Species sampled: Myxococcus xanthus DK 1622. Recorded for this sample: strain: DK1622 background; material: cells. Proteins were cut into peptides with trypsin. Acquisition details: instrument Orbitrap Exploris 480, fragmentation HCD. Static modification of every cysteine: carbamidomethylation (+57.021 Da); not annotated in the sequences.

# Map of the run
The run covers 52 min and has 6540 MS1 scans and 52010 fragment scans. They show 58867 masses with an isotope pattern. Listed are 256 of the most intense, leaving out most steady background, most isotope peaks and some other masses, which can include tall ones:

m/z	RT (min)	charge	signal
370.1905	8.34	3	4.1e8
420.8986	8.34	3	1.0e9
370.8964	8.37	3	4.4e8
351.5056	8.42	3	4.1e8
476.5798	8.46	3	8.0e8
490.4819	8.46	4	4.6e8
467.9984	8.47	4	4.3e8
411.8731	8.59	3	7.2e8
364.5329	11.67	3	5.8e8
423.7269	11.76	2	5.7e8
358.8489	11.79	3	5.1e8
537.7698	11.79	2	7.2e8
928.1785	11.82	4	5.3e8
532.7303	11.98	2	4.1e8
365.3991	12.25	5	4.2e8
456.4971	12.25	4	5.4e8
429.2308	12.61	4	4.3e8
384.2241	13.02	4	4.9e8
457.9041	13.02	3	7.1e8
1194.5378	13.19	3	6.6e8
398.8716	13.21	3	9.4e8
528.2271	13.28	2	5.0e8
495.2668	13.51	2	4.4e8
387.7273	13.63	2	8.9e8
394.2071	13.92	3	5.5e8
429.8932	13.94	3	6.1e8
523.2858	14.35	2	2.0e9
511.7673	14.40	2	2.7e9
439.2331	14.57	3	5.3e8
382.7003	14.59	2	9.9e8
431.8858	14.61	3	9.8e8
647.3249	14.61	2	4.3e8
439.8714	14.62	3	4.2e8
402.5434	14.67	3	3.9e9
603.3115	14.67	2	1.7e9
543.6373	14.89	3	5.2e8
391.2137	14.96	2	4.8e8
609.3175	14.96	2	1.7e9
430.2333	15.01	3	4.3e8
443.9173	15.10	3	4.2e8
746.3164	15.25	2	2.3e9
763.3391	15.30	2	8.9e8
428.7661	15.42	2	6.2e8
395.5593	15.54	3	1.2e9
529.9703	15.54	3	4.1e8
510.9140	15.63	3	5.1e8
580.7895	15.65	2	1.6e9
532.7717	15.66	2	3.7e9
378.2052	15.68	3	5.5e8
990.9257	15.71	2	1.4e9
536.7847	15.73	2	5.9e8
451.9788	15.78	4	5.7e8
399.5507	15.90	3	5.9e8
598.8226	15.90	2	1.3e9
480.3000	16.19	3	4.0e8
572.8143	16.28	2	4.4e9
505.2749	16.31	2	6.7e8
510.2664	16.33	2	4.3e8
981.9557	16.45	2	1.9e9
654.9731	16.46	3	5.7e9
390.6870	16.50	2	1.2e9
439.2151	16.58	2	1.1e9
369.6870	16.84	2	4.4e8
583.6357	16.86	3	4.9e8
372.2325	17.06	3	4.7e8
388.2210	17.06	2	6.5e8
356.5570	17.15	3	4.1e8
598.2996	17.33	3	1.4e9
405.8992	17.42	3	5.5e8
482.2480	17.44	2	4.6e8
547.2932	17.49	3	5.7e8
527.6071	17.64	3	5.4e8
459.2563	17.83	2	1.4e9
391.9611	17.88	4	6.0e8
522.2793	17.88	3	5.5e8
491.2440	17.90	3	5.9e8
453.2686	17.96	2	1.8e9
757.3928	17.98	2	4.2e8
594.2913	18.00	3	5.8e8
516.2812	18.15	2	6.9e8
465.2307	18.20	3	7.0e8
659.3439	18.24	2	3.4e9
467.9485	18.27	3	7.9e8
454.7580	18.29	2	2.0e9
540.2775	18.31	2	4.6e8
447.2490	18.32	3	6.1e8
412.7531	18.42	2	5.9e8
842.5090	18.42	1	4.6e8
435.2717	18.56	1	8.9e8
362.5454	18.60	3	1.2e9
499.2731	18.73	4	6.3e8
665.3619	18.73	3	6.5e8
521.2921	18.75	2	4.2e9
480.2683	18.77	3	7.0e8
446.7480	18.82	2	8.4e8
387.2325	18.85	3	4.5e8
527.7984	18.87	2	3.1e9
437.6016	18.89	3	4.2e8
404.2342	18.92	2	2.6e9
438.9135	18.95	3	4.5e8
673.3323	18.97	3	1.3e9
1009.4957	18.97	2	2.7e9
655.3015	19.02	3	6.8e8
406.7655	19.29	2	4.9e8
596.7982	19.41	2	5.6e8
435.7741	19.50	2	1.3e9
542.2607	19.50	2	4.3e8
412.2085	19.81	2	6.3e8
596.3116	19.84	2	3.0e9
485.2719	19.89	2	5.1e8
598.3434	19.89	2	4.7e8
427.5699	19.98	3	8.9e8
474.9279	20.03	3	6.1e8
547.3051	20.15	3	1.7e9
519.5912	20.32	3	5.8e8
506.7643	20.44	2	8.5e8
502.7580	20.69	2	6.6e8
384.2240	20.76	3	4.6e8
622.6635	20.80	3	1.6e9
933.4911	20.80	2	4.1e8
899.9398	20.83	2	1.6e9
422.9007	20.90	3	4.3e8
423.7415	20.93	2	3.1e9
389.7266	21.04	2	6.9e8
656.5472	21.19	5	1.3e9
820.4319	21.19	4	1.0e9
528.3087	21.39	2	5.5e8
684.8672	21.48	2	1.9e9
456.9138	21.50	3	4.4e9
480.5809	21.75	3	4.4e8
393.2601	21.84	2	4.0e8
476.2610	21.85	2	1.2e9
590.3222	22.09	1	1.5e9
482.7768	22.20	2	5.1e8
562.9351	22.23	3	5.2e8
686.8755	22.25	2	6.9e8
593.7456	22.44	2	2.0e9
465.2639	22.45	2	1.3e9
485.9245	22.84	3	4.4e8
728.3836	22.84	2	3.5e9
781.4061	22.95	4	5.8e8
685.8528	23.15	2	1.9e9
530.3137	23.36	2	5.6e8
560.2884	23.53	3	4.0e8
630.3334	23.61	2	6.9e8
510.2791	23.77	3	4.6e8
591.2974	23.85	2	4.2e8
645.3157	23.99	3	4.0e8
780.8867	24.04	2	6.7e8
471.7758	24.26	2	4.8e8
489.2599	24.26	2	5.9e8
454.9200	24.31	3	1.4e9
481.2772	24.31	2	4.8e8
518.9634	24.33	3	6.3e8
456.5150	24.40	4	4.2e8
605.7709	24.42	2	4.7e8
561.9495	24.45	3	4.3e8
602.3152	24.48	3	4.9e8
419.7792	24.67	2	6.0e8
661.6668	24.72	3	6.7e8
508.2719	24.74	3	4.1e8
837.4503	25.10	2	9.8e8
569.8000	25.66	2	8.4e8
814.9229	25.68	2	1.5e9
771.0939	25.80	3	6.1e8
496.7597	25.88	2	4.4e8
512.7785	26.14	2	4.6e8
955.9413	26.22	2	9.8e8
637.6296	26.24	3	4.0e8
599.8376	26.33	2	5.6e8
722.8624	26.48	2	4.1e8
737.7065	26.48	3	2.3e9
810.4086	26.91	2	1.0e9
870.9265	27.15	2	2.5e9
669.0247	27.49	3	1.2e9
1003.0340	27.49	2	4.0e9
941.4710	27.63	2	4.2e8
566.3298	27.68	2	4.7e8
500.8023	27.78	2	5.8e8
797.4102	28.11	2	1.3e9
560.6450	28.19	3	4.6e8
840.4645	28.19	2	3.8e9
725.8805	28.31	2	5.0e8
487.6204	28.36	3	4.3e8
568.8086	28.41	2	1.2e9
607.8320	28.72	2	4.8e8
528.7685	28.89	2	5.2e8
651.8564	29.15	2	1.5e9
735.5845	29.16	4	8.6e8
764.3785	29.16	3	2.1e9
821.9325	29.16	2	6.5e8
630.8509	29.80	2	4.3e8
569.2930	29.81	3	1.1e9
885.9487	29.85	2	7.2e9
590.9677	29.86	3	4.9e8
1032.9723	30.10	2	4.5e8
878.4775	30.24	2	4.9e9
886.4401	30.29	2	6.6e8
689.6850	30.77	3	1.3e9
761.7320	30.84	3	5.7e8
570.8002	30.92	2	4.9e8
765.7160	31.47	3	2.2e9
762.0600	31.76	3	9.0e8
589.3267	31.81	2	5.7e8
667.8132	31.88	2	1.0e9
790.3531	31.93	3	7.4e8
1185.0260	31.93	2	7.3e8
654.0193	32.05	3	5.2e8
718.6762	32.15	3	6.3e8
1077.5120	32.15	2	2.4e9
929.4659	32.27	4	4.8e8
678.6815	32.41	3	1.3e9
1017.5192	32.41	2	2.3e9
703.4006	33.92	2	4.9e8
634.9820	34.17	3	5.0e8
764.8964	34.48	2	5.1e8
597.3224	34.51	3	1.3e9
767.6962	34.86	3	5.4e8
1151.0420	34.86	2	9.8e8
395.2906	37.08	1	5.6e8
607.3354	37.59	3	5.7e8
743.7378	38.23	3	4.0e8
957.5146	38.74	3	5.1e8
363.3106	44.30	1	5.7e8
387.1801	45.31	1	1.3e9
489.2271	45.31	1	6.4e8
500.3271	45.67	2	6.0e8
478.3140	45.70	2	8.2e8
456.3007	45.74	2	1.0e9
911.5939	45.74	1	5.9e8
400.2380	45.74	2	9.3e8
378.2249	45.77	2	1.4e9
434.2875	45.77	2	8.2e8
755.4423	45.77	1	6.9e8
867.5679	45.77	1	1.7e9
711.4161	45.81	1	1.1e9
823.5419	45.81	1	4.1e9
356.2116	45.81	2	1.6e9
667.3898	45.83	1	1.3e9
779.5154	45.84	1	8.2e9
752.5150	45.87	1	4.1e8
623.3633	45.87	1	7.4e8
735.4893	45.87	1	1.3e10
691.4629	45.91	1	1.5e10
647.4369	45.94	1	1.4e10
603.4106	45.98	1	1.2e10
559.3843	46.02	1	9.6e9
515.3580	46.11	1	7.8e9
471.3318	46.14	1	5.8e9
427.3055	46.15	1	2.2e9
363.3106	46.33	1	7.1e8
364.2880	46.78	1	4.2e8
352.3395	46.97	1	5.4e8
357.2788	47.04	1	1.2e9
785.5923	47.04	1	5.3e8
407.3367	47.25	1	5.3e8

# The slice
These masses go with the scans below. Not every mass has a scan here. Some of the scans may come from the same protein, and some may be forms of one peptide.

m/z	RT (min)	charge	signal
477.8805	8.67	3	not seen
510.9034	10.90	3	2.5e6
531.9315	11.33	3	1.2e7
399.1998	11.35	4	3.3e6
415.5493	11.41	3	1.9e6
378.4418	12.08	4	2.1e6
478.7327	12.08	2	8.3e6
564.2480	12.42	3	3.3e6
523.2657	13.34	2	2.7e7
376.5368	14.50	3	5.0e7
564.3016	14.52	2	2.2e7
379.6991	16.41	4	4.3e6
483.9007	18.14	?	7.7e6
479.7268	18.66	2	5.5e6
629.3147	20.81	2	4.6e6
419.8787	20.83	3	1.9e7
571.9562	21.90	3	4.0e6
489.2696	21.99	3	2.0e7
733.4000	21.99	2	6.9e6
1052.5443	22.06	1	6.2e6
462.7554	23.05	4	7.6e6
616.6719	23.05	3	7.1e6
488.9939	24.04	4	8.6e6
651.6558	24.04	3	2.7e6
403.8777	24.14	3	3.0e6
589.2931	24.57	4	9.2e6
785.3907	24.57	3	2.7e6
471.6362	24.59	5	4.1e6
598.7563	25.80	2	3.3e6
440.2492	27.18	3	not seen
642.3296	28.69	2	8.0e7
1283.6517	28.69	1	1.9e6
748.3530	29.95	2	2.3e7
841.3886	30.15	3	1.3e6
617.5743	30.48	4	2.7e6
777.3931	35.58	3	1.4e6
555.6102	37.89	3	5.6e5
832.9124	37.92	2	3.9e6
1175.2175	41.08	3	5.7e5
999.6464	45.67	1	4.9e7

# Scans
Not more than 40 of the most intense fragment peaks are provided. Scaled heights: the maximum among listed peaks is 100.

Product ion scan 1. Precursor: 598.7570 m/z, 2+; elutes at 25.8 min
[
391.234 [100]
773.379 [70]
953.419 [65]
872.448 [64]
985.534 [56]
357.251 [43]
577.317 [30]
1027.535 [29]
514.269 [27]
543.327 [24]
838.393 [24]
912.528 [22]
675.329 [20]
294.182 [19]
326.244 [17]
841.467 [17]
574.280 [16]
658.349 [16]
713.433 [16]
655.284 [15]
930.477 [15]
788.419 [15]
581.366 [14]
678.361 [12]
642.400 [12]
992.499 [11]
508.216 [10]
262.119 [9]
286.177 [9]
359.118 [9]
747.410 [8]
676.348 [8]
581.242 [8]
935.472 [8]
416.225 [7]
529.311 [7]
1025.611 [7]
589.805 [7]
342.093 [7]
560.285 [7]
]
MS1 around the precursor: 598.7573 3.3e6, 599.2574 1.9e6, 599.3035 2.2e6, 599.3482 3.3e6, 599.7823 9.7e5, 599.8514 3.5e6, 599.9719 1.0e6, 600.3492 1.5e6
Suggested sequence: DQDCTWPFK
Estimated confidence: 99%
Protein: Protein phosphatase 1 (pph1, Q1DAQ0)
Peak identities:
294.18,y2
342.09,b3-NH3
359.12,b3
391.23,y3
560.29,y4-NH3
577.32,y4
678.36,y5
838.39,y6
953.42,y7
Probable second peptide in the scan: TALAQALISGPR, charge 2, m/z 599.35; its peaks: b3 286.18, y4 416.23, y5 529.31, y7 713.43, y9 912.53, y10 1025.61

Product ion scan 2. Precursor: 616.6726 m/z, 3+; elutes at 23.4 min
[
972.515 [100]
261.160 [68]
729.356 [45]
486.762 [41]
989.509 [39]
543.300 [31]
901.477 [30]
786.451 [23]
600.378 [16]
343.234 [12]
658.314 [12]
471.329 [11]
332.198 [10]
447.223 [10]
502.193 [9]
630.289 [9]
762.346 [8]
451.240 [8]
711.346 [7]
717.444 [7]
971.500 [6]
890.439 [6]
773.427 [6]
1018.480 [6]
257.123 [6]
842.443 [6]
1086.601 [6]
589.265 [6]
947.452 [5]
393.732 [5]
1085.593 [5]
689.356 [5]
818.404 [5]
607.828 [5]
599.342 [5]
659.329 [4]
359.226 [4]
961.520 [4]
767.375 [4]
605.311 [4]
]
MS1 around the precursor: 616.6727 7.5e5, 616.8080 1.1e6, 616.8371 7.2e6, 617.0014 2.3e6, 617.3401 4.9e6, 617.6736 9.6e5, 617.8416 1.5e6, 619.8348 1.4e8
Suggested sequence: KHPGVVVIAEESTAWPK
Estimated confidence: 90%
Protein: 1,4-alpha-glucan branching enzyme GlgB (glgB, Q1D654)
Peak identities:
359.23,b7 2+
689.36,y6
717.44,b7
818.40,y7
842.44,b16-H2O 2+
947.45,y8
1018.48,y9
Probable second peptide in the scan: FLADWEKVPK, charge 2, m/z 616.84; its peaks: b2 261.16, b3 332.20, y3 343.23, b4 447.22, y4 471.33, b6 762.35, y6 786.45, b7 890.44, y7 901.48, y8 972.52, b8 989.51

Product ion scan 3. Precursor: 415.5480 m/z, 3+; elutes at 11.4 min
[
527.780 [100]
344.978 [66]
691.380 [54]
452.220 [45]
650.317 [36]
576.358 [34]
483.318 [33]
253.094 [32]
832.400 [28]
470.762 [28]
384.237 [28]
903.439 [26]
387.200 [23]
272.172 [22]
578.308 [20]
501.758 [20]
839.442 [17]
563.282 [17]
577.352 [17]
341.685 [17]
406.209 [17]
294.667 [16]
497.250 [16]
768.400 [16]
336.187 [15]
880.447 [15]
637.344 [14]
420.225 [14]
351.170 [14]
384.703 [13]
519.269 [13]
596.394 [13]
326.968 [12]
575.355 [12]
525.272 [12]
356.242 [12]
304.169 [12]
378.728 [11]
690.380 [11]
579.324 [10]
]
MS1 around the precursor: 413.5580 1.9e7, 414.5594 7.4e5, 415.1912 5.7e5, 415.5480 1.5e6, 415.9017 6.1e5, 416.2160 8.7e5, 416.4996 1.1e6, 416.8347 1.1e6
Suggested sequence: IEVAGSTHVGM(+15.99)K
Estimated confidence: 90%
Protein: Protein phosphatase 1 (pph1, Q1DAQ0)
Peak identities:
351.17,y3
420.23,y9-CH4SO 2+
452.22,y9 2+
501.76,y10 2+
768.40,y8-CH4SO
832.40,y8
839.44,y9-CH4SO
903.44,y9

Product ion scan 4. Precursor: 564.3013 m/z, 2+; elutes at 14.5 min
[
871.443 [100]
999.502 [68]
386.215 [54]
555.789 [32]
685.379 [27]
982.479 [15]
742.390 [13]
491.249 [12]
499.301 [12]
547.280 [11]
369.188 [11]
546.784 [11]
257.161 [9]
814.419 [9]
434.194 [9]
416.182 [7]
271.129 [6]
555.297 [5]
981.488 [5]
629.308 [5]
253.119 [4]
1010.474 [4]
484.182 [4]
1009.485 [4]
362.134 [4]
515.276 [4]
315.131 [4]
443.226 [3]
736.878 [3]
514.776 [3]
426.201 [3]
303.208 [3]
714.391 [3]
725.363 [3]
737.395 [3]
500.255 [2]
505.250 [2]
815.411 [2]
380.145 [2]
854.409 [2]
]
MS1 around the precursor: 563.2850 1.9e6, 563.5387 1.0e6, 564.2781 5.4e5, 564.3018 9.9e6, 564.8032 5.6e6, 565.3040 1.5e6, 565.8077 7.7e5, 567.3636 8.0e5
Suggested sequence: KQGEWIPNR
Estimated confidence: 99%
Protein: 1,4-alpha-glucan branching enzyme GlgB (glgB, Q1D654)
Peak identities:
257.16,b2
315.13,internal QGE
369.19,y3-NH3
386.22,y3
426.20,b4-NH3
443.23,b4
491.25,y8-H2O 2+
499.30,y4
500.26,y8 2+
555.30,parent-H2O 2+
555.79,parent-NH3 2+
629.31,b5
685.38,y5
714.39,a6
725.36,b6-NH3
742.39,b6
814.42,y6
854.41,y7-NH3
871.44,y7
981.49,y8-H2O
982.48,y8-NH3
999.50,y8

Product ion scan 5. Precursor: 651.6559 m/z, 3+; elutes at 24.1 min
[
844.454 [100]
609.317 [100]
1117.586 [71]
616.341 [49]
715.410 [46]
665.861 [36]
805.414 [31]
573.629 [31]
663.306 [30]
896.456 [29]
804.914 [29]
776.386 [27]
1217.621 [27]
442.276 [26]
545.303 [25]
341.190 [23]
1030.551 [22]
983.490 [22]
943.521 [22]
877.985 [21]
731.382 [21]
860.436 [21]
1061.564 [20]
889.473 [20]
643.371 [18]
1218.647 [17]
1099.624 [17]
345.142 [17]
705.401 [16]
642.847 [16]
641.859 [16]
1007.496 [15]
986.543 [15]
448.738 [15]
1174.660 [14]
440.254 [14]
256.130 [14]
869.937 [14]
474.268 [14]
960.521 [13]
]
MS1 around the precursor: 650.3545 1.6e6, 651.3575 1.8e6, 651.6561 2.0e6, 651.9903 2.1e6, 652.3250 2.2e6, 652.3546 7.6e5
Suggested sequence: SEQFMLPLSHDEVVHGK
Estimated confidence: 90%
Protein: 1,4-alpha-glucan branching enzyme GlgB (glgB, Q1D654)
Peak identities:
341.19,y3
345.14,b3
440.25,y4
609.32,y11 2+
665.86,y12 2+
731.38,y13 2+
804.91,y14 2+
805.41,y14 2+ isotope
860.44,y15-NH3 2+
1007.50,y9
1217.62,y11

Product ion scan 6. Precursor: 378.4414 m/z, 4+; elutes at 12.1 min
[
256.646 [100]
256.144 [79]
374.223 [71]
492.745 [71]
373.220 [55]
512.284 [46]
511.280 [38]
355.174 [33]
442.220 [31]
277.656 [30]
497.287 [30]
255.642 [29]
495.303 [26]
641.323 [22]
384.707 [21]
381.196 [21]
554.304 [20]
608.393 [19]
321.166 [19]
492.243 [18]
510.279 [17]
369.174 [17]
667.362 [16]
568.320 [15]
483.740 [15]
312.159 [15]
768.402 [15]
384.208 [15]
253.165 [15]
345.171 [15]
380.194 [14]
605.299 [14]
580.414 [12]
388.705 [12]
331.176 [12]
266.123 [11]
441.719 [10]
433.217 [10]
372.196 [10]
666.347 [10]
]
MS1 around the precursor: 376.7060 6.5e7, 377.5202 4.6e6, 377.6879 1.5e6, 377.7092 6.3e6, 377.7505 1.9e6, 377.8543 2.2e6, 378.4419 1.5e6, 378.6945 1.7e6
Suggested sequence: MVASVEAHAHPAYK
Estimated confidence: 60%
Protein: Oxidoreductase, 2-nitropropane dioxygenase family (MXAN_0483, Q1DF20), if the peptide is right
Peak identities:
345.17,b10 3+
605.30,y11 2+

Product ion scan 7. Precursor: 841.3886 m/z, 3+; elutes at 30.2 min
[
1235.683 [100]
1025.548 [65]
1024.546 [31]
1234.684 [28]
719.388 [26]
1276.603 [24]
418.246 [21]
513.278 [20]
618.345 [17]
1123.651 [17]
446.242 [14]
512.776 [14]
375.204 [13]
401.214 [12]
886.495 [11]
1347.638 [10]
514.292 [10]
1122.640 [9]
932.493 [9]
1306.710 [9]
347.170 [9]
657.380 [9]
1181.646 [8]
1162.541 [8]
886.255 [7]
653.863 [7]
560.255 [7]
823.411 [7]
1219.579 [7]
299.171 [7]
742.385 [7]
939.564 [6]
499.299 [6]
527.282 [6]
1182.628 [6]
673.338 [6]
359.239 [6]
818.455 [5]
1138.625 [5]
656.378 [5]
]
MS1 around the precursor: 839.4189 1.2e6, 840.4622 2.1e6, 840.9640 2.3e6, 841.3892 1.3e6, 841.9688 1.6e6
Suggested sequence: ACSQLIDMANAAGGN(+0.98)DNVTCVLAR
Estimated confidence: 80%
Other contenders: ACSQLIDMANAAGGNDN(+0.98)VTCVLAR (10%)
The doubt is over which residue is modified.
Protein: Protein phosphatase 1 (pph1, Q1DAQ0)
Peak identities (top candidate):
359.24,y3
401.21,y7-NH3 2+
560.26,b5
618.35,y5
673.34,b6
719.39,y6
818.46,y7
932.49,y8
1162.54,y10
1219.58,y11
1276.60,y12
1347.64,y13

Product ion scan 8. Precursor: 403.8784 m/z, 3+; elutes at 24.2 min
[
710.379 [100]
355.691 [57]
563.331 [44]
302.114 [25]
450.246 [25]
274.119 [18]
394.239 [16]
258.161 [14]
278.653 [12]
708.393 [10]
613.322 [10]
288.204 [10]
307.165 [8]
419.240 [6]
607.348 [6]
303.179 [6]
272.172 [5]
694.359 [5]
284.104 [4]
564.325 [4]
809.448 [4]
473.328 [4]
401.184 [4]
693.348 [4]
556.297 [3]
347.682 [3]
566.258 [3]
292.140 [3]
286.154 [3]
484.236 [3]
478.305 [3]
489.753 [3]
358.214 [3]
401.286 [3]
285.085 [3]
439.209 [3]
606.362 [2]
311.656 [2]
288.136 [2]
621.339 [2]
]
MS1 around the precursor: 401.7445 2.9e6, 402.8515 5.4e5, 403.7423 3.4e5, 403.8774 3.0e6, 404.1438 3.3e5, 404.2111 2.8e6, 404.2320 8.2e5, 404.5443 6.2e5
Suggested sequence: VDWVPGHFPR
Estimated confidence: 99%
Protein: 1,4-alpha-glucan branching enzyme GlgB (glgB, Q1D654)
Peak identities:
258.16,internal WV-CO
272.17,y2
274.12,internal DW-CO
278.65,y4 2+
286.15,internal WV
292.14,internal PGH
302.11,internal DW
307.17,y5 2+
355.69,y6 2+
401.18,b3
419.24,y3
439.21,internal PGHF
489.75,y8-NH3 2+
556.30,y4
613.32,y5
693.35,y6-NH3
710.38,y6
809.45,y7

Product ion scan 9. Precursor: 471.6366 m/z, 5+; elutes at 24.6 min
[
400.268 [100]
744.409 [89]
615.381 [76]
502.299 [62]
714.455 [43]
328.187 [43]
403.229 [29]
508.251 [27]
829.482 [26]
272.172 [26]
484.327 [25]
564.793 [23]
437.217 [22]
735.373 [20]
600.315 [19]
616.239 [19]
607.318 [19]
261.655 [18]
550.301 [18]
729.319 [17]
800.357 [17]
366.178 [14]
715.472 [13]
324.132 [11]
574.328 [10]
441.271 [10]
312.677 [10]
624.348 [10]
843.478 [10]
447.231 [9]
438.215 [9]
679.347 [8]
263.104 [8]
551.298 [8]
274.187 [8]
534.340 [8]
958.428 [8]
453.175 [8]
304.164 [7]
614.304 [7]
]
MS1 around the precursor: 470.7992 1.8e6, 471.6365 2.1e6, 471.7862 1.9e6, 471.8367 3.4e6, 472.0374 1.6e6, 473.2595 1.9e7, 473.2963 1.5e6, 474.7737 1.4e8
Suggested sequence: DLHALGQFDGTALYEHADPRK
Estimated confidence: 99%
Protein: 1,4-alpha-glucan branching enzyme GlgB (glgB, Q1D654)
Peak identities:
304.16,b6 2+
324.13,internal HAD
366.18,b3
400.27,y3
437.22,b4
453.18,internal EHAD
508.25,y8 2+
550.30,b5
564.79,y9 2+
600.32,y10 2+
607.32,b6
679.35,y12 2+
735.37,b7
Probable second peptide in the scan: VVEMPLVR, charge 2, m/z 471.78; its peaks: y2 274.19, b3 328.19, y4 484.33, y6 744.41, y7 843.48

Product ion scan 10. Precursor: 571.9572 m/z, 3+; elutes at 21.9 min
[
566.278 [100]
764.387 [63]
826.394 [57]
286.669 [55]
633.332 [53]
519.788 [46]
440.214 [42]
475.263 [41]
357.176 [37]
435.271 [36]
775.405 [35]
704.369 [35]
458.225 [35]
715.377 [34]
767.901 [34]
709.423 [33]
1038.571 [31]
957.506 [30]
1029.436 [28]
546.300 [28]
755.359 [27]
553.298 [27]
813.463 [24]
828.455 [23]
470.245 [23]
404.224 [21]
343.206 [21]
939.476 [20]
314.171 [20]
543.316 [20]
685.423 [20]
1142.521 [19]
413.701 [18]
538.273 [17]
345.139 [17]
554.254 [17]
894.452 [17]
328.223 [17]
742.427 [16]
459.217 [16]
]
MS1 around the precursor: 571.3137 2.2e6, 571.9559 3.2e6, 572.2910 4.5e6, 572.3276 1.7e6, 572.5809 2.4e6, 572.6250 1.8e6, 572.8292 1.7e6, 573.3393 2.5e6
Suggested sequence: WGGRENEEAIHFLR
Estimated confidence: 90%
Protein: 1,4-alpha-glucan branching enzyme GlgB (glgB, Q1D654)
Peak identities:
286.67,y4 2+
314.17,internal EAI
435.27,y3
566.28,parent-NH3 3+
764.39,y13 2+
1029.44,b9
1142.52,b10

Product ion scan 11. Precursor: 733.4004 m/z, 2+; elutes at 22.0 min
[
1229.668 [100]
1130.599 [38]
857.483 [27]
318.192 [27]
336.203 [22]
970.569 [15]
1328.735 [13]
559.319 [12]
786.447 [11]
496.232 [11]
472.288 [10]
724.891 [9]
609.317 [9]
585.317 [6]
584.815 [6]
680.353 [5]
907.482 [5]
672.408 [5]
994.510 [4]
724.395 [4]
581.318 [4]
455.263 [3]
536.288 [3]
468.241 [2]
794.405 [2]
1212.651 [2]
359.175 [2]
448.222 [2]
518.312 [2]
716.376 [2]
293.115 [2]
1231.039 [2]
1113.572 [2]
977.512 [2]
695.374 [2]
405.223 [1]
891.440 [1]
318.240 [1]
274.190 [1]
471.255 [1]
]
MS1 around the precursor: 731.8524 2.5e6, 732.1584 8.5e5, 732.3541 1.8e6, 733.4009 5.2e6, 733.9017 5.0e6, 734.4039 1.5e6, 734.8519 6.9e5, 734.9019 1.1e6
Suggested sequence: HVVCIANLSPTVR
Estimated confidence: 99%
Protein: 1,4-alpha-glucan branching enzyme GlgB (glgB, Q1D654)
Peak identities:
274.19,y2
318.19,b3-H2O
336.20,b3
359.18,internal VVC
455.26,y4-NH3
468.24,a4
472.29,y4
496.23,b4
559.32,y5
609.32,b5
672.41,y6
680.35,b6
724.40,parent-H2O 2+
724.89,parent-NH3 2+
786.45,y7
794.41,b7
857.48,y8
907.48,b8
970.57,y9
994.51,b9
1113.57,y10-NH3
1130.60,y10
1212.65,y11-NH3
1229.67,y11
1328.74,y12

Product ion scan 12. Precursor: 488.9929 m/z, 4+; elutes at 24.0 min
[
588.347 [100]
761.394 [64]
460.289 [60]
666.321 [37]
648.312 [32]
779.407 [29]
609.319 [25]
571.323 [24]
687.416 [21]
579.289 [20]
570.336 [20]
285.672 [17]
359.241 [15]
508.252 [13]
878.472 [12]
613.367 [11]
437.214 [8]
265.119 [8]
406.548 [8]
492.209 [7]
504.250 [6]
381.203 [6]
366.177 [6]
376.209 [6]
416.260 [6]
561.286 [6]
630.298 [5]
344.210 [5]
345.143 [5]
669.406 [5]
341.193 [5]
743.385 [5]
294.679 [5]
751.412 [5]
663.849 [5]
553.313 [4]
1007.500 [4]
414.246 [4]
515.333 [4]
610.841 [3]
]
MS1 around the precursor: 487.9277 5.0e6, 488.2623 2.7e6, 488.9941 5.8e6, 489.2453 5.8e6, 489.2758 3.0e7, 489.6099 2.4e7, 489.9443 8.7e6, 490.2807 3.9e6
Same neutral mass as scan 5, in a different charge state and at about the same time. The peaks in common include scan 5's b3, y3, y9 and y11 2+.
Suggested sequence: SEQFMLPLSHDEVVHGK
Estimated confidence: 55%
Protein: 1,4-alpha-glucan branching enzyme GlgB (glgB, Q1D654), if the peptide is right
Peak identities:
341.19,y3
345.14,b3
406.55,y11 3+
492.21,b4
504.25,y9 2+
609.32,y11 2+
1007.50,y9

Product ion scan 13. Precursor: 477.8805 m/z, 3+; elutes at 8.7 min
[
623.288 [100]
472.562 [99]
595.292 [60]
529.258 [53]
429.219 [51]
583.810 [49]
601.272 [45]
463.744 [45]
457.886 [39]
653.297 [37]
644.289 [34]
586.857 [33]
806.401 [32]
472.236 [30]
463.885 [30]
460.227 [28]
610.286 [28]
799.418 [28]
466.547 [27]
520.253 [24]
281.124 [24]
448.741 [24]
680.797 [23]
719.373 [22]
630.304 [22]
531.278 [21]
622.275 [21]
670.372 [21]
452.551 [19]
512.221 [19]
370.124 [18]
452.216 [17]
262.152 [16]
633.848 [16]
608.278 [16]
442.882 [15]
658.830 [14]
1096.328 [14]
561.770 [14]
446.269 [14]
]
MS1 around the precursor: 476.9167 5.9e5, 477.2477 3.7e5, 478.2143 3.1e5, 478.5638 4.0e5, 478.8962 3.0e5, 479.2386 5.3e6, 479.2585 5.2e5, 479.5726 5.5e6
Suggested sequence: ADGMGGHSSGEIASR
Estimated confidence: 99%
Protein: Protein phosphatase 1 (pph1, Q1DAQ0)
Peak identities:
262.15,y2
446.27,y4
472.24,y9 2+
520.25,y11-H2O 2+
529.26,y11 2+
623.29,y13 2+
680.80,y14 2+
719.37,y7
806.40,y8

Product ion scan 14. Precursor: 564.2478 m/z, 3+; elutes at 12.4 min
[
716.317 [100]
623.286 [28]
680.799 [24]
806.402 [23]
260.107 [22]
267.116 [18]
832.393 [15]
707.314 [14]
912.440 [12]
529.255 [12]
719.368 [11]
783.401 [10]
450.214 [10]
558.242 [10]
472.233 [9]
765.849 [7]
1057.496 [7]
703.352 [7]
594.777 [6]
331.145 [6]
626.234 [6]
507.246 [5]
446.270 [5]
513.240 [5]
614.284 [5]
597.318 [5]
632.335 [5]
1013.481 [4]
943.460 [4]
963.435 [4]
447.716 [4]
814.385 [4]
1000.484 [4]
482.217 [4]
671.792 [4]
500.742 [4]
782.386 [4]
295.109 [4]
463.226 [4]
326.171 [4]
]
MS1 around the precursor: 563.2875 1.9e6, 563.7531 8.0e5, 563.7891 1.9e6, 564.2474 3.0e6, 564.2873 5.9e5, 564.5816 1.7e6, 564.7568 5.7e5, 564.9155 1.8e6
Against scan 13, this peptide measures about 259.10 Da heavier. Shared peaks include that scan's y4, y7, y8, y9 2+, y11 2+, y13 2+ and y14 2+.
Suggested sequence: CVADGMGGHSSGEIASR
Estimated confidence: 99%
Protein: Protein phosphatase 1 (pph1, Q1DAQ0)
Peak identities:
260.11,b2
331.15,b3
446.27,y4
463.23,y9-H2O 2+
472.23,y9 2+
500.74,y10 2+
529.26,y11 2+
558.24,parent-H2O 3+
594.78,y12 2+
614.28,y13-H2O 2+
623.29,y13 2+
632.34,y6
671.79,y14-H2O 2+
680.80,y14 2+
707.31,y15-H2O 2+
716.32,y15 2+
719.37,y7
765.85,y16 2+
806.40,y8
943.46,y9
1000.48,y10
1057.50,y11

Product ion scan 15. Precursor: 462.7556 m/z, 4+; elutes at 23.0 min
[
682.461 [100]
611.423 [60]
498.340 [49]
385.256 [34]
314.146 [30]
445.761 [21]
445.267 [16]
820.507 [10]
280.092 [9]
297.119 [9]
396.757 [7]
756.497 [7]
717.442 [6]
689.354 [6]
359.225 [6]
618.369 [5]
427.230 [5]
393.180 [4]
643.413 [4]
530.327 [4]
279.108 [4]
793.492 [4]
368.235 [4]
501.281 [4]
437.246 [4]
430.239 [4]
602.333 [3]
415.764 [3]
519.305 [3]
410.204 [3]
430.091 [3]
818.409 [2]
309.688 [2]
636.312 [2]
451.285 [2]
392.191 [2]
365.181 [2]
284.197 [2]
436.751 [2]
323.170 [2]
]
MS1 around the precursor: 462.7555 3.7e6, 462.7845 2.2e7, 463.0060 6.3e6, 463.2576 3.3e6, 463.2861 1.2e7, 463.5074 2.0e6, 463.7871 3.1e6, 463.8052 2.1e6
The same neutral mass as scan 2, at another charge and at about the same time. Recurring here: scan 2's b7, b7 2+, y6 and y7.
Suggested sequence: KHPGVVVIAEESTAWPK
Estimated confidence: 90%
Protein: 1,4-alpha-glucan branching enzyme GlgB (glgB, Q1D654)
Peak identities:
309.69,b6 2+
359.23,b7 2+
415.76,b8 2+
430.24,y3
451.29,b9 2+
501.28,y4
519.31,b5
602.33,y5
618.37,b6
689.35,y6
717.44,b7
818.41,y7
Probable second peptide in the scan: NQAILPLR, charge 2, m/z 462.78; its peaks: b3 314.15, y3 385.26, b4 427.23, y4 498.34, y5 611.42, y6 682.46

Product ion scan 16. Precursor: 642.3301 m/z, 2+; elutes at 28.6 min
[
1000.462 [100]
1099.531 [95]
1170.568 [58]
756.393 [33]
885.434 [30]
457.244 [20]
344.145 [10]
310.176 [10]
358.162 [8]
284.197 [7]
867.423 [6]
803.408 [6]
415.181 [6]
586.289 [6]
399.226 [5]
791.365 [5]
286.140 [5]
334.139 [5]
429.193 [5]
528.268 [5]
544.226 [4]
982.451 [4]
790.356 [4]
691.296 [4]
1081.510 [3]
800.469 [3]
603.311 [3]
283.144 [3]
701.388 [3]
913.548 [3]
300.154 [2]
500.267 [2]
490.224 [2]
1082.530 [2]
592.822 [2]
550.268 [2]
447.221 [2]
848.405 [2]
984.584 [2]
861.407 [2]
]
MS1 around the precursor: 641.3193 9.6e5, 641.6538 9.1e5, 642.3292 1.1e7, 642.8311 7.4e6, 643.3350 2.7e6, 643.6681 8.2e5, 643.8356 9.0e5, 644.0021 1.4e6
Suggested sequence: IAVDELGEFYK
Estimated confidence: 99%
Protein: Protein phosphatase 1 (pph1, Q1DAQ0)
Peak identities:
284.20,b3
286.14,internal AVD
300.15,internal ELG
310.18,y2
334.14,internal GEF
344.15,internal VDE
358.16,internal DEL
399.23,b4
415.18,internal AVDE
447.22,internal LGEF
457.24,y3
528.27,b5
550.27,y9 2+
586.29,y4
756.39,y6
867.42,y7-H2O
885.43,y7
982.45,y8-H2O
1000.46,y8
1081.51,y9-H2O
1099.53,y9
1170.57,y10

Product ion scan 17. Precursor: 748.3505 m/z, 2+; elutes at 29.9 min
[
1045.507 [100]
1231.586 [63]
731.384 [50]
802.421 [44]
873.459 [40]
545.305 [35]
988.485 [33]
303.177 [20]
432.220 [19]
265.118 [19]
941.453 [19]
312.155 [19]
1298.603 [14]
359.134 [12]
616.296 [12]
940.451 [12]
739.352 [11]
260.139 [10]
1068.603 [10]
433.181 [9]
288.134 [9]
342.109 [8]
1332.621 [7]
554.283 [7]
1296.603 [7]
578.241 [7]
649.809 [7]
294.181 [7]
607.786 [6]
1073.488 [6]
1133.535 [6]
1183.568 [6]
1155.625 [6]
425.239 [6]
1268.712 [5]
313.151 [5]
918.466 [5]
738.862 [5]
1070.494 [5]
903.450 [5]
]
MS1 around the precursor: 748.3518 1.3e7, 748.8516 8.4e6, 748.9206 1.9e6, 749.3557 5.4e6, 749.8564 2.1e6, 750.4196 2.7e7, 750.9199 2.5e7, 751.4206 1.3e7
Suggested sequence: YTWGDAAWLEQR
Estimated confidence: 99%
Protein: 1,4-alpha-glucan branching enzyme GlgB (glgB, Q1D654)
Peak identities:
260.14,internal TW-CO
265.12,b2
288.13,internal TW
303.18,y2
359.13,internal WGD
432.22,y3
545.31,y4
607.79,y10-NH3 2+
616.30,y10 2+
731.38,y5
739.35,parent-H2O 2+
802.42,y6
873.46,y7
988.49,y8
1045.51,y9
1231.59,y10

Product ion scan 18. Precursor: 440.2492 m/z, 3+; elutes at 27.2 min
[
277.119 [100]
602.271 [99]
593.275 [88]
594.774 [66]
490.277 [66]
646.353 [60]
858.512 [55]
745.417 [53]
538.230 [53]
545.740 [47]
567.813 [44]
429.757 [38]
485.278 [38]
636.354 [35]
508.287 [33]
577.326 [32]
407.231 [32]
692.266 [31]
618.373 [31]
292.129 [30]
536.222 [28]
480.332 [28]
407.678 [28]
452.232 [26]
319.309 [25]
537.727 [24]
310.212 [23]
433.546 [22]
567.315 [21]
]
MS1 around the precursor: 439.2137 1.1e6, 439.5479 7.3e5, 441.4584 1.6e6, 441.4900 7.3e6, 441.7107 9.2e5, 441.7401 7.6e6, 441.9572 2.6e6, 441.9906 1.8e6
Suggested sequence: AIFELVDEVKR
Estimated confidence: 40%
Other contenders: ALFELVDEVKR (40%)
These differ only by I and L, which have the same mass.
Protein: Helicase, DEAD/DEAH family (MXAN_0787, Q1DE73)
Peak identities (top candidate):
429.76,y7 2+
485.28,y8-H2O 2+
567.81,y9 2+
646.35,y5
745.42,y6
858.51,y7

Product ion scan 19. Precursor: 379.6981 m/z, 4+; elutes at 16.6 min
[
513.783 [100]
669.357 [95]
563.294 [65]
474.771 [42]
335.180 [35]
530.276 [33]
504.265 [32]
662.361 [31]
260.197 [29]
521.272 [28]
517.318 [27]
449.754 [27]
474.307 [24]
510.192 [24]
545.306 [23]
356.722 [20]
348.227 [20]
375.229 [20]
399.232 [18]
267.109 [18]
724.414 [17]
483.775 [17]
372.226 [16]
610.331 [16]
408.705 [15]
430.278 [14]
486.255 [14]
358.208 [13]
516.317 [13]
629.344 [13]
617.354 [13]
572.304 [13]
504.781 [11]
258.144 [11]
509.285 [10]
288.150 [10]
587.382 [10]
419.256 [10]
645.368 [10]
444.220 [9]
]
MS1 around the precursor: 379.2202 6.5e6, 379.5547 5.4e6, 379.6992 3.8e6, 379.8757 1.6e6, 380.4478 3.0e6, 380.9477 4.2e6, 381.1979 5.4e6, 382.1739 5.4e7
Suggested sequence: MRIEVAGSTHVGMK
Estimated confidence: 90%
Protein: Protein phosphatase 1 (pph1, Q1DAQ0)
Peak identities:
288.15,b2
335.18,y3
408.71,y8 2+
444.22,y9 2+
530.28,b4
629.34,b5

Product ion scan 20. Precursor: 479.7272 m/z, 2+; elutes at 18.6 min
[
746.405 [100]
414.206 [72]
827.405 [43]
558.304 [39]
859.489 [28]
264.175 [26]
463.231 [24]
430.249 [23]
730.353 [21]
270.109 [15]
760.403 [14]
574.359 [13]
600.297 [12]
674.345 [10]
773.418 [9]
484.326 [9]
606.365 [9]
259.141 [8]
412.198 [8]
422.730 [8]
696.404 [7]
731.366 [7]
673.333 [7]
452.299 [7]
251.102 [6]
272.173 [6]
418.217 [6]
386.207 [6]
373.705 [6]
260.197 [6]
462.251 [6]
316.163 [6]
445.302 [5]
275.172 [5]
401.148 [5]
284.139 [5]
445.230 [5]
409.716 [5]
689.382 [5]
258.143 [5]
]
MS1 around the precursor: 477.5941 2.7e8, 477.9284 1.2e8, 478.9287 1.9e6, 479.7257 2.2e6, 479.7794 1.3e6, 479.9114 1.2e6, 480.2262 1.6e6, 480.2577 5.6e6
Suggested sequence: MPGDPWQK
Estimated confidence: 99%
Protein: 1,4-alpha-glucan branching enzyme GlgB (glgB, Q1D654)
Peak identities:
258.14,y2-NH3
270.11,internal PGD
275.17,y2
401.15,b4
412.20,internal PWQ
414.21,y7 2+
558.30,y4
673.33,y5
730.35,y6
827.41,y7

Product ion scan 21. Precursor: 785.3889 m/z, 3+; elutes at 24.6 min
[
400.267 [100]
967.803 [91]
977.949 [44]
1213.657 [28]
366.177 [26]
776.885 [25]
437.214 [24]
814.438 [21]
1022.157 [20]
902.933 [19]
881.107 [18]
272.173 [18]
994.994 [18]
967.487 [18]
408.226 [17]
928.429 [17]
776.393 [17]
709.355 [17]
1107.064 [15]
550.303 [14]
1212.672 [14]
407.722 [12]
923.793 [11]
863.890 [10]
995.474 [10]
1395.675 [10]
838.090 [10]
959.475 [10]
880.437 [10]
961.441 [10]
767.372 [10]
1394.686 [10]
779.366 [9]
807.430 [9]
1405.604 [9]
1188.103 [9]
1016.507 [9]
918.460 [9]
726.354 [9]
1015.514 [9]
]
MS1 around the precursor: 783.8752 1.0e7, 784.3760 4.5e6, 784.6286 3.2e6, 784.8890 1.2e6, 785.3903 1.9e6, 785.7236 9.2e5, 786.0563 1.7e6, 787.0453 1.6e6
Same neutral mass as scan 9, at another charge and at about the same time. The peaks in common include that scan's b3, b4, b5 and y3.
Suggested sequence: DLHALGQFDGTALYEHADPRK
Estimated confidence: 90%
Protein: 1,4-alpha-glucan branching enzyme GlgB (glgB, Q1D654)
Peak identities:
366.18,b3
400.27,y3
437.21,b4
550.30,b5
709.36,y19 3+
902.93,y16 2+
959.48,y17 2+
977.95,b18 2+
994.99,y18 2+

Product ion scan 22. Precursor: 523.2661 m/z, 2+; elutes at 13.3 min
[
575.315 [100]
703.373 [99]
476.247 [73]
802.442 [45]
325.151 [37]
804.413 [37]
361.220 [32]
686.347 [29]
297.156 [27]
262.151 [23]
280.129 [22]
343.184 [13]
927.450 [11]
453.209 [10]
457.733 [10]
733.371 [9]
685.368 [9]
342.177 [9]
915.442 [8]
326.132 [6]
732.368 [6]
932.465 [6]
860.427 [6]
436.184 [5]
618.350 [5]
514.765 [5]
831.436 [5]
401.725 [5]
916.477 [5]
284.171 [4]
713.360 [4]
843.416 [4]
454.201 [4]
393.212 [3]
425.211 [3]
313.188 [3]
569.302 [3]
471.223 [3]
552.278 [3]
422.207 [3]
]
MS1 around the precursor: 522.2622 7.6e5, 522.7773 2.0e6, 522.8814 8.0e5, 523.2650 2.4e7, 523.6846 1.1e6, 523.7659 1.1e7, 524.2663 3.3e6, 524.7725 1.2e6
Suggested sequence: ENVQVDVSR
Estimated confidence: 99%
Protein: Protein phosphatase 1 (pph1, Q1DAQ0)
Peak identities:
262.15,y2
325.15,b3-H2O
326.13,b3-NH3
342.18,internal NVQ
343.18,y6-H2O 2+
361.22,y3
393.21,y7-NH3 2+
401.73,y7 2+
453.21,b4-H2O
471.22,b4
476.25,y4
552.28,b5-H2O
575.32,y5
685.37,y6-H2O
686.35,y6-NH3
703.37,y6
802.44,y7
916.48,y8

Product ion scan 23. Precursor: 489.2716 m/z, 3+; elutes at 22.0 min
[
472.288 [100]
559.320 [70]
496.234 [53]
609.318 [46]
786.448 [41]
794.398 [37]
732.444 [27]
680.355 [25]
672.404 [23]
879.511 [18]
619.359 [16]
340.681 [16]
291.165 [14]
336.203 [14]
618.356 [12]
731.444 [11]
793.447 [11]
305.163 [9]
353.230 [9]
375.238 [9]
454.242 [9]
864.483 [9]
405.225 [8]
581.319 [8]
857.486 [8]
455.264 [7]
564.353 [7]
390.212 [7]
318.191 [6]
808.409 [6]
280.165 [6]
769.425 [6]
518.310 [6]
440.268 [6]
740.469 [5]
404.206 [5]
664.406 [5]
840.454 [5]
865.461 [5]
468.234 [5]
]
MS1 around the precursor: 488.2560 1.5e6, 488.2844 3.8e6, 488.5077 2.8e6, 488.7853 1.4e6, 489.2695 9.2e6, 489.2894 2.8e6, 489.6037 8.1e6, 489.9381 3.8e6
The same neutral mass as scan 11, in a different charge state and at about the same time. Shared peaks include that scan's b5, b6, b7, y4, y5, y6, y7 and y8.
Suggested sequence: HVVCIANLSPTVR
Estimated confidence: 99%
Protein: 1,4-alpha-glucan branching enzyme GlgB (glgB, Q1D654)
Peak identities:
280.17,y5 2+
305.16,b5 2+
318.19,b3-H2O
336.20,b3
340.68,b6 2+
375.24,y3
454.24,b8 2+
455.26,y4-NH3
472.29,y4
496.23,b4
559.32,y5
581.32,a5
609.32,b5
672.40,y6
680.36,b6
769.43,y7-NH3
786.45,y7
794.40,b7
840.45,y8-NH3
857.49,y8

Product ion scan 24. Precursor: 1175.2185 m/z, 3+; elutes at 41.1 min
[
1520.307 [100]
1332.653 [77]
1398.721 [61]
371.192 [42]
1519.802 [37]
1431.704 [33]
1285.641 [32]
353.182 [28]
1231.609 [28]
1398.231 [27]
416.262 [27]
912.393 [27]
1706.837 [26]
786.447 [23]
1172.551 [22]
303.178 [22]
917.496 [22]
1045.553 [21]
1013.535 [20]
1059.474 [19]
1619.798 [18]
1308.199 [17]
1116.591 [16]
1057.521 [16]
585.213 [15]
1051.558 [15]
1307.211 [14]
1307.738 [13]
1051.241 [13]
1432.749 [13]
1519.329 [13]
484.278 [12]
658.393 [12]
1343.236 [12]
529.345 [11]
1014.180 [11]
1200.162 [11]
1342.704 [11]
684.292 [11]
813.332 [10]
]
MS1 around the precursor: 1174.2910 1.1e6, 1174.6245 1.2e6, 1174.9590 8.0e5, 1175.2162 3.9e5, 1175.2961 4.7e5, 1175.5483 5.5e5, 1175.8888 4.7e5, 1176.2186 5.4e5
Suggested sequence: VEPQEDDVFLLCSDGLSGMVTDAQMQEILQR
Estimated confidence: 99%
Protein: Protein phosphatase 1 (pph1, Q1DAQ0)
Peak identities:
303.18,y2
353.18,internal QEI-H2O
371.19,internal QEI
416.26,y3
484.28,internal QEIL
529.35,y4
658.39,y5
786.45,y6
813.33,b7
912.39,b8
917.50,y7
1045.55,y8
1059.47,b9
1116.59,y9
1172.55,b10
1231.61,y10
1285.64,b11
1332.65,y11
1431.70,y12
1619.80,y14
1706.84,y15

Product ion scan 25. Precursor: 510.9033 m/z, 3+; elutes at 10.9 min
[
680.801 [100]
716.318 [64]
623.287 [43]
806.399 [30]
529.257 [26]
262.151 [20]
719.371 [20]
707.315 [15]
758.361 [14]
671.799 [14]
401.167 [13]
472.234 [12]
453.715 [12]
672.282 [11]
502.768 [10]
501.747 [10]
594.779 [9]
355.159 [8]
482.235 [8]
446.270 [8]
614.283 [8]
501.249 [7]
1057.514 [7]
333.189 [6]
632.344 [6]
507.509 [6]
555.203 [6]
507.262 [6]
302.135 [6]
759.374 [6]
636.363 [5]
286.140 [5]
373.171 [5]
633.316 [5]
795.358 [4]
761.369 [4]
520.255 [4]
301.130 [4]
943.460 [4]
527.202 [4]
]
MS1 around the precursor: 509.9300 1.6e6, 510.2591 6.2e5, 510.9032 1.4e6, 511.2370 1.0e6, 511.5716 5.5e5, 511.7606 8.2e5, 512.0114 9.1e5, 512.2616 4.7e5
Relative to scan 13, the neutral mass is about 99.07 Da heavier. Recurring here: scan 13's y2, y4, y7, y8, y9 2+, y11 2+, y13 2+ and y14 2+.
Suggested sequence: VADGMGGHSSGEIASR
Estimated confidence: 99%
Protein: Protein phosphatase 1 (pph1, Q1DAQ0)
Peak identities:
262.15,y2
286.14,b3
333.19,y3
446.27,y4
472.23,y9 2+
520.26,y11-H2O 2+
529.26,y11 2+
594.78,y12 2+
614.28,y13-H2O 2+
623.29,y13 2+
632.34,y6
671.80,y14-H2O 2+
672.28,y14-NH3 2+
680.80,y14 2+
707.32,y15-H2O 2+
716.32,y15 2+
719.37,y7
806.40,y8
943.46,y9
1057.51,y11

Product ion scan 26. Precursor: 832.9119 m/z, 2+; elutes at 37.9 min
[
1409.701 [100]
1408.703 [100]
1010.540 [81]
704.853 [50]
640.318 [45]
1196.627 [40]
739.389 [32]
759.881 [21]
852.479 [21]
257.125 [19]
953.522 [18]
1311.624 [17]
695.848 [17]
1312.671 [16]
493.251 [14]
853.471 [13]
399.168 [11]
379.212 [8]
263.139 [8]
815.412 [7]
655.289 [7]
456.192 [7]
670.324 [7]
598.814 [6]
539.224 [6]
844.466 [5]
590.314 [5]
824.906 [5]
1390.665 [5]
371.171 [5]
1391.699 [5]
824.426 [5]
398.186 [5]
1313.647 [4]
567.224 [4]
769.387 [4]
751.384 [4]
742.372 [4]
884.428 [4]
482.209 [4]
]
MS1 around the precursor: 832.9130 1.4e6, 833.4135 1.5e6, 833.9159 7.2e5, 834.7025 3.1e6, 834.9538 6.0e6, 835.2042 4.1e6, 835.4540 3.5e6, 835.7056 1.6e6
Suggested sequence: GAQPDWGTLVFNFGR
Estimated confidence: 99%
Protein: 1,4-alpha-glucan branching enzyme GlgB (glgB, Q1D654)
Peak identities:
257.13,b3
379.21,y3
399.17,internal PDW
493.25,y4
598.81,y10 2+
640.32,y5
655.29,b6
670.32,internal PDWGTL
695.85,y12-H2O 2+
704.85,y12 2+
739.39,y6
759.88,y13-H2O 2+
852.48,y7
953.52,y8
1010.54,y9
1196.63,y10
1391.70,y12-NH3
1408.70,y12
1409.70,y12 isotope

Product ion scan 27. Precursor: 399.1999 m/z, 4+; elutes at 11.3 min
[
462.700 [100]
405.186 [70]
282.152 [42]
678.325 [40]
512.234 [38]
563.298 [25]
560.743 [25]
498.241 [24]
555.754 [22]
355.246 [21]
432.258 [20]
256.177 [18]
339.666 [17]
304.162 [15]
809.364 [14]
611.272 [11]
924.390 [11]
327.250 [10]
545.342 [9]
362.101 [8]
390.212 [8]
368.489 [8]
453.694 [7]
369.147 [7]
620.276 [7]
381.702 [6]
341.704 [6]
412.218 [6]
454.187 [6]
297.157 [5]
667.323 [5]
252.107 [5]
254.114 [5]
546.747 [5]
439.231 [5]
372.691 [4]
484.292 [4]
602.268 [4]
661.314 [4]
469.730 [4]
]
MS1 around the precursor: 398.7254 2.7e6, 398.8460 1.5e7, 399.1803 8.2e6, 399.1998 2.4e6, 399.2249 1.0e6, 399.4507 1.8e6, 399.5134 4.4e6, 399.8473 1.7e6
Suggested sequence: RVVEDGDRPMTYR
Estimated confidence: 99%
Protein: 1,4-alpha-glucan branching enzyme GlgB (glgB, Q1D654)
Peak identities:
256.18,b2
327.25,a3
355.25,b3
412.22,y6 2+
439.23,y3
469.73,y7 2+
484.29,b4
498.24,y8 2+
546.75,y9-H2O 2+
555.75,y9 2+
611.27,y10-H2O 2+
620.28,y10 2+
667.32,y5
Probable second peptide in the scan: GNVDMDMKER, charge 3, m/z 398.85; its peaks: y2 304.16, y3 432.26, y4 563.30, y5 678.33, y6 809.36, y7 924.39

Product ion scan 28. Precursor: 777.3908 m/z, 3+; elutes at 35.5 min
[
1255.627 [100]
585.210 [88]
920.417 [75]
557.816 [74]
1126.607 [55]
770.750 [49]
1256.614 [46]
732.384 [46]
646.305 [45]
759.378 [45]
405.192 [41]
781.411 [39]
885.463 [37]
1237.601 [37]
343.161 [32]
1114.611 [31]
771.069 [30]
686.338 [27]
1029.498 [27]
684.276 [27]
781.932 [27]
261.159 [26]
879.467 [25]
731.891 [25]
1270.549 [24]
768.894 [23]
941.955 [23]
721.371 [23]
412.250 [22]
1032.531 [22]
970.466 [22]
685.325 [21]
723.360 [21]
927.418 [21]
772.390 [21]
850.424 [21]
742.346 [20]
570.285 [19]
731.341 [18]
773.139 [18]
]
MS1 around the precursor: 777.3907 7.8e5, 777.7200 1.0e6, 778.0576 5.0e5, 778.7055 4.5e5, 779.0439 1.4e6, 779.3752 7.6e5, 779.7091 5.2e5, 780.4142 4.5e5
Suggested sequence: ENVQVDVSRVEPQEDDVFLL
Estimated confidence: 90%
Protein: Protein phosphatase 1 (pph1, Q1DAQ0)
Peak identities:
343.16,b3
570.29,b5
685.33,b6
721.37,y6
850.42,y7
920.42,b16 2+
1126.61,b10
1237.60,b11-H2O
1255.63,b11

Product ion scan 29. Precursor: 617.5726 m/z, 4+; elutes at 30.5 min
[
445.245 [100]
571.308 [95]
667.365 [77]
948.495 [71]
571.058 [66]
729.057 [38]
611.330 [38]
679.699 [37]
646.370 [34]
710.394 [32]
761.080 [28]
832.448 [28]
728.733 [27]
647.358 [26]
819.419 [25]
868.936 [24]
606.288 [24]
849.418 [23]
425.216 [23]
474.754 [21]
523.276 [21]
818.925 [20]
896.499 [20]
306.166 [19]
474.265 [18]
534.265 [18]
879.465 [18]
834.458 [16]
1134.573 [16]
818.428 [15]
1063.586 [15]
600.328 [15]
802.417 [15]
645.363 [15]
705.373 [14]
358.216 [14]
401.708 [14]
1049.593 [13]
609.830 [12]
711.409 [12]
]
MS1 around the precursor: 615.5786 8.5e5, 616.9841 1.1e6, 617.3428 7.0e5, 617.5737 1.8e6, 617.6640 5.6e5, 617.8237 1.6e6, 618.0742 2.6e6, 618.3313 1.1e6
Suggested sequence: ADPFAFRTEVPPATASVVHDLAR
Estimated confidence: 90%
Protein: 1,4-alpha-glucan branching enzyme GlgB (glgB, Q1D654)
Peak identities:
306.17,y5 2+
445.25,y13 3+
474.27,y4
534.27,internal FRTE
571.06,y21 4+
571.31,y21 4+ isotope
609.83,y12-H2O 2+
611.33,y5
667.37,y13 2+
679.70,y19 3+
710.39,y6
728.73,y20 3+
761.08,y21 3+
879.47,y8-NH3
896.50,y8
1134.57,b10

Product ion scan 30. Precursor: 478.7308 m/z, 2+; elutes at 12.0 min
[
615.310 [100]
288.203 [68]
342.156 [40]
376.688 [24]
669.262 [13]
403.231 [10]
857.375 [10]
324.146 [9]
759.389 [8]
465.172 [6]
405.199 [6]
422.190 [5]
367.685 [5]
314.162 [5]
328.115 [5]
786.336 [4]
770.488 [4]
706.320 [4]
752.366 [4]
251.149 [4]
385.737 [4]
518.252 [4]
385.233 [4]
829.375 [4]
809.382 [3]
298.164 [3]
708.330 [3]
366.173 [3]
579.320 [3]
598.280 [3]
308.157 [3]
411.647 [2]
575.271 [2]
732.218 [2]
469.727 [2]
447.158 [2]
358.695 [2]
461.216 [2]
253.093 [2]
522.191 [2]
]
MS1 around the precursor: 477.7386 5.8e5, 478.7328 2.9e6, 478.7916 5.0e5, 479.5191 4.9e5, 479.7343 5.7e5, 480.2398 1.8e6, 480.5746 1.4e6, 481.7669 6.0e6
Suggested sequence: FGHPDDLR
Estimated confidence: 99%
Protein: 1,4-alpha-glucan branching enzyme GlgB (glgB, Q1D654)
Peak identities:
288.20,y2
308.16,y5 2+
314.16,a3
324.15,b3-H2O
328.12,internal PDD
342.16,b3
367.69,y6-H2O 2+
376.69,y6 2+
403.23,y3
405.20,y7 2+
465.17,internal HPDD
469.73,parent-H2O 2+
518.25,y4
598.28,y5-NH3
615.31,y5
669.26,b6
752.37,y6

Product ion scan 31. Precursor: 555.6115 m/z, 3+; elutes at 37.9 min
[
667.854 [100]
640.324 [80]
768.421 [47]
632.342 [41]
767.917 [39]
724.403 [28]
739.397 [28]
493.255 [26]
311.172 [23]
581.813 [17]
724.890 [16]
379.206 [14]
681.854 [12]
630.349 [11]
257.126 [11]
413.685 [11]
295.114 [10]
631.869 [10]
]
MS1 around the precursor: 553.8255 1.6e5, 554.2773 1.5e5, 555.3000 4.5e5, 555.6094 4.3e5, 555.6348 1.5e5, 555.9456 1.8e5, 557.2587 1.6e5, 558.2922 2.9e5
The same neutral mass as scan 26, at another charge and at about the same time. Recurring here: scan 26's b3, y4, y5 and y6.
Suggested sequence: GAQPDWGTLVFNFGR
Estimated confidence: 90%
Protein: 1,4-alpha-glucan branching enzyme GlgB (glgB, Q1D654)
Peak identities:
257.13,b3
493.26,y4
640.32,y5
739.40,y6

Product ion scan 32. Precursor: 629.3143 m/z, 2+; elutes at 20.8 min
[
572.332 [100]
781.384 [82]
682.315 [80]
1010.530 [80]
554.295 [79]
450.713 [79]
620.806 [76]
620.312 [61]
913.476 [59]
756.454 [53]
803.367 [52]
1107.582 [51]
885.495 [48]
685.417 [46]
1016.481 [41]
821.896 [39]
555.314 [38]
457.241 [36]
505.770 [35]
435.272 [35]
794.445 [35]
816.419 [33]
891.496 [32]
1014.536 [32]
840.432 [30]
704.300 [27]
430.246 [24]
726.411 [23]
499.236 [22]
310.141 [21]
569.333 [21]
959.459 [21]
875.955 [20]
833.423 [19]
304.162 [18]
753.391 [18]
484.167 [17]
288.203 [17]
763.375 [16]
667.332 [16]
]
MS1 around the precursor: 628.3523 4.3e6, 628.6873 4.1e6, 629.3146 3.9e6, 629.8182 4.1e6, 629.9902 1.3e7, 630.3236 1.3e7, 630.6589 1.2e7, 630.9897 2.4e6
Suggested sequence: ENEEAIHFLR
Estimated confidence: 99%
Protein: 1,4-alpha-glucan branching enzyme GlgB (glgB, Q1D654)
Peak identities:
288.20,y2
435.27,y3
484.17,b4-H2O
572.33,y4
620.31,parent-H2O 2+
620.81,parent-NH3 2+
685.42,y5
756.45,y6
885.50,y7
1014.54,y8

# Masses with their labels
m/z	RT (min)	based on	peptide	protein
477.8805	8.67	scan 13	ADGMGGHSSGEIASR	pph1
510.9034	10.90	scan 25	VADGMGGHSSGEIASR	pph1
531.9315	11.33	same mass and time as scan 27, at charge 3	RVVEDGDRPMTYR	glgB
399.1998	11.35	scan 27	RVVEDGDRPMTYR	glgB
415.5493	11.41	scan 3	IEVAGSTHVGM(+15.99)K	pph1
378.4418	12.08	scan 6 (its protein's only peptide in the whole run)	MVASVEAHAHPAYK (uncertain)	Oxidoreductase, 2-nitropropane dioxygenase family (Q1DF20), if the peptide is right (rests on one peptide)
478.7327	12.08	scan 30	FGHPDDLR	glgB
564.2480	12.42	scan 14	CVADGMGGHSSGEIASR	pph1
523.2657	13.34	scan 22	ENVQVDVSR	pph1
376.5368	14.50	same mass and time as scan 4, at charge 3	KQGEWIPNR	glgB
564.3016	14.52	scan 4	KQGEWIPNR	glgB
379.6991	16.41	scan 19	MRIEVAGSTHVGMK	pph1
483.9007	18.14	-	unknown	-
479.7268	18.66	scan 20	MPGDPWQK	glgB
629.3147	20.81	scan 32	ENEEAIHFLR	glgB
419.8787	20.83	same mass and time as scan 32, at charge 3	ENEEAIHFLR	glgB
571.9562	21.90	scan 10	WGGRENEEAIHFLR	glgB
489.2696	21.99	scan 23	HVVCIANLSPTVR	glgB
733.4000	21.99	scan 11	HVVCIANLSPTVR	glgB
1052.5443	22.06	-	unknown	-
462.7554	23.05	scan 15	KHPGVVVIAEESTAWPK	glgB
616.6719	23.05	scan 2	KHPGVVVIAEESTAWPK	glgB
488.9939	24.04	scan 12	SEQFMLPLSHDEVVHGK (uncertain)	glgB, if the peptide is right
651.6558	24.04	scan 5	SEQFMLPLSHDEVVHGK	glgB
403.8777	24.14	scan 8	VDWVPGHFPR	glgB
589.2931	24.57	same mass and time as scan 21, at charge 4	DLHALGQFDGTALYEHADPRK	glgB
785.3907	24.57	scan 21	DLHALGQFDGTALYEHADPRK	glgB
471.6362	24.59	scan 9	DLHALGQFDGTALYEHADPRK	glgB
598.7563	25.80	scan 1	DQDCTWPFK	pph1
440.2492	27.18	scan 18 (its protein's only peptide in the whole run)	AIFELVDEVKR (I or L uncertain)	Helicase, DEAD/DEAH family (Q1DE73) (rests on one peptide)
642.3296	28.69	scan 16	IAVDELGEFYK	pph1
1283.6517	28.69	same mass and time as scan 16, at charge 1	IAVDELGEFYK	pph1
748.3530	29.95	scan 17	YTWGDAAWLEQR	glgB
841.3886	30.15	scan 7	ACSQLIDMANAAGGN(+0.98)DNVTCVLAR (site uncertain)	pph1
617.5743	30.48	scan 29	ADPFAFRTEVPPATASVVHDLAR	glgB
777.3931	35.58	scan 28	ENVQVDVSRVEPQEDDVFLL	pph1
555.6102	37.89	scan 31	GAQPDWGTLVFNFGR	glgB
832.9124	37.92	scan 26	GAQPDWGTLVFNFGR	glgB
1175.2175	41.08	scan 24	VEPQEDDVFLLCSDGLSGMVTDAQMQEILQR	pph1
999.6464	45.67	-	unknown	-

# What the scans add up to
- Scans 1, 3, 7, 13, 14, 16, 19, 22, 24, 25 and 28: 11 peptides of Protein phosphatase 1 (pph1, Q1DAQ0). These scans cover residues 1-14, 32-59, 64-72, 181-220 and 227-250 of its 254 residues.
- Scans 2, 4, 5, 8, 9, 10, 11, 15, 17, 20, 21, 23, 26, 27, 29, 30, 31 and 32: 14 peptides of 1,4-alpha-glucan branching enzyme GlgB (glgB, Q1D654). These scans cover residues 206-240, 263-275, 321-328, 343-388, 427-449, 458-474, 525-541, 548-555 and 658-670 of its 734 residues. Scan 12 may belong here too.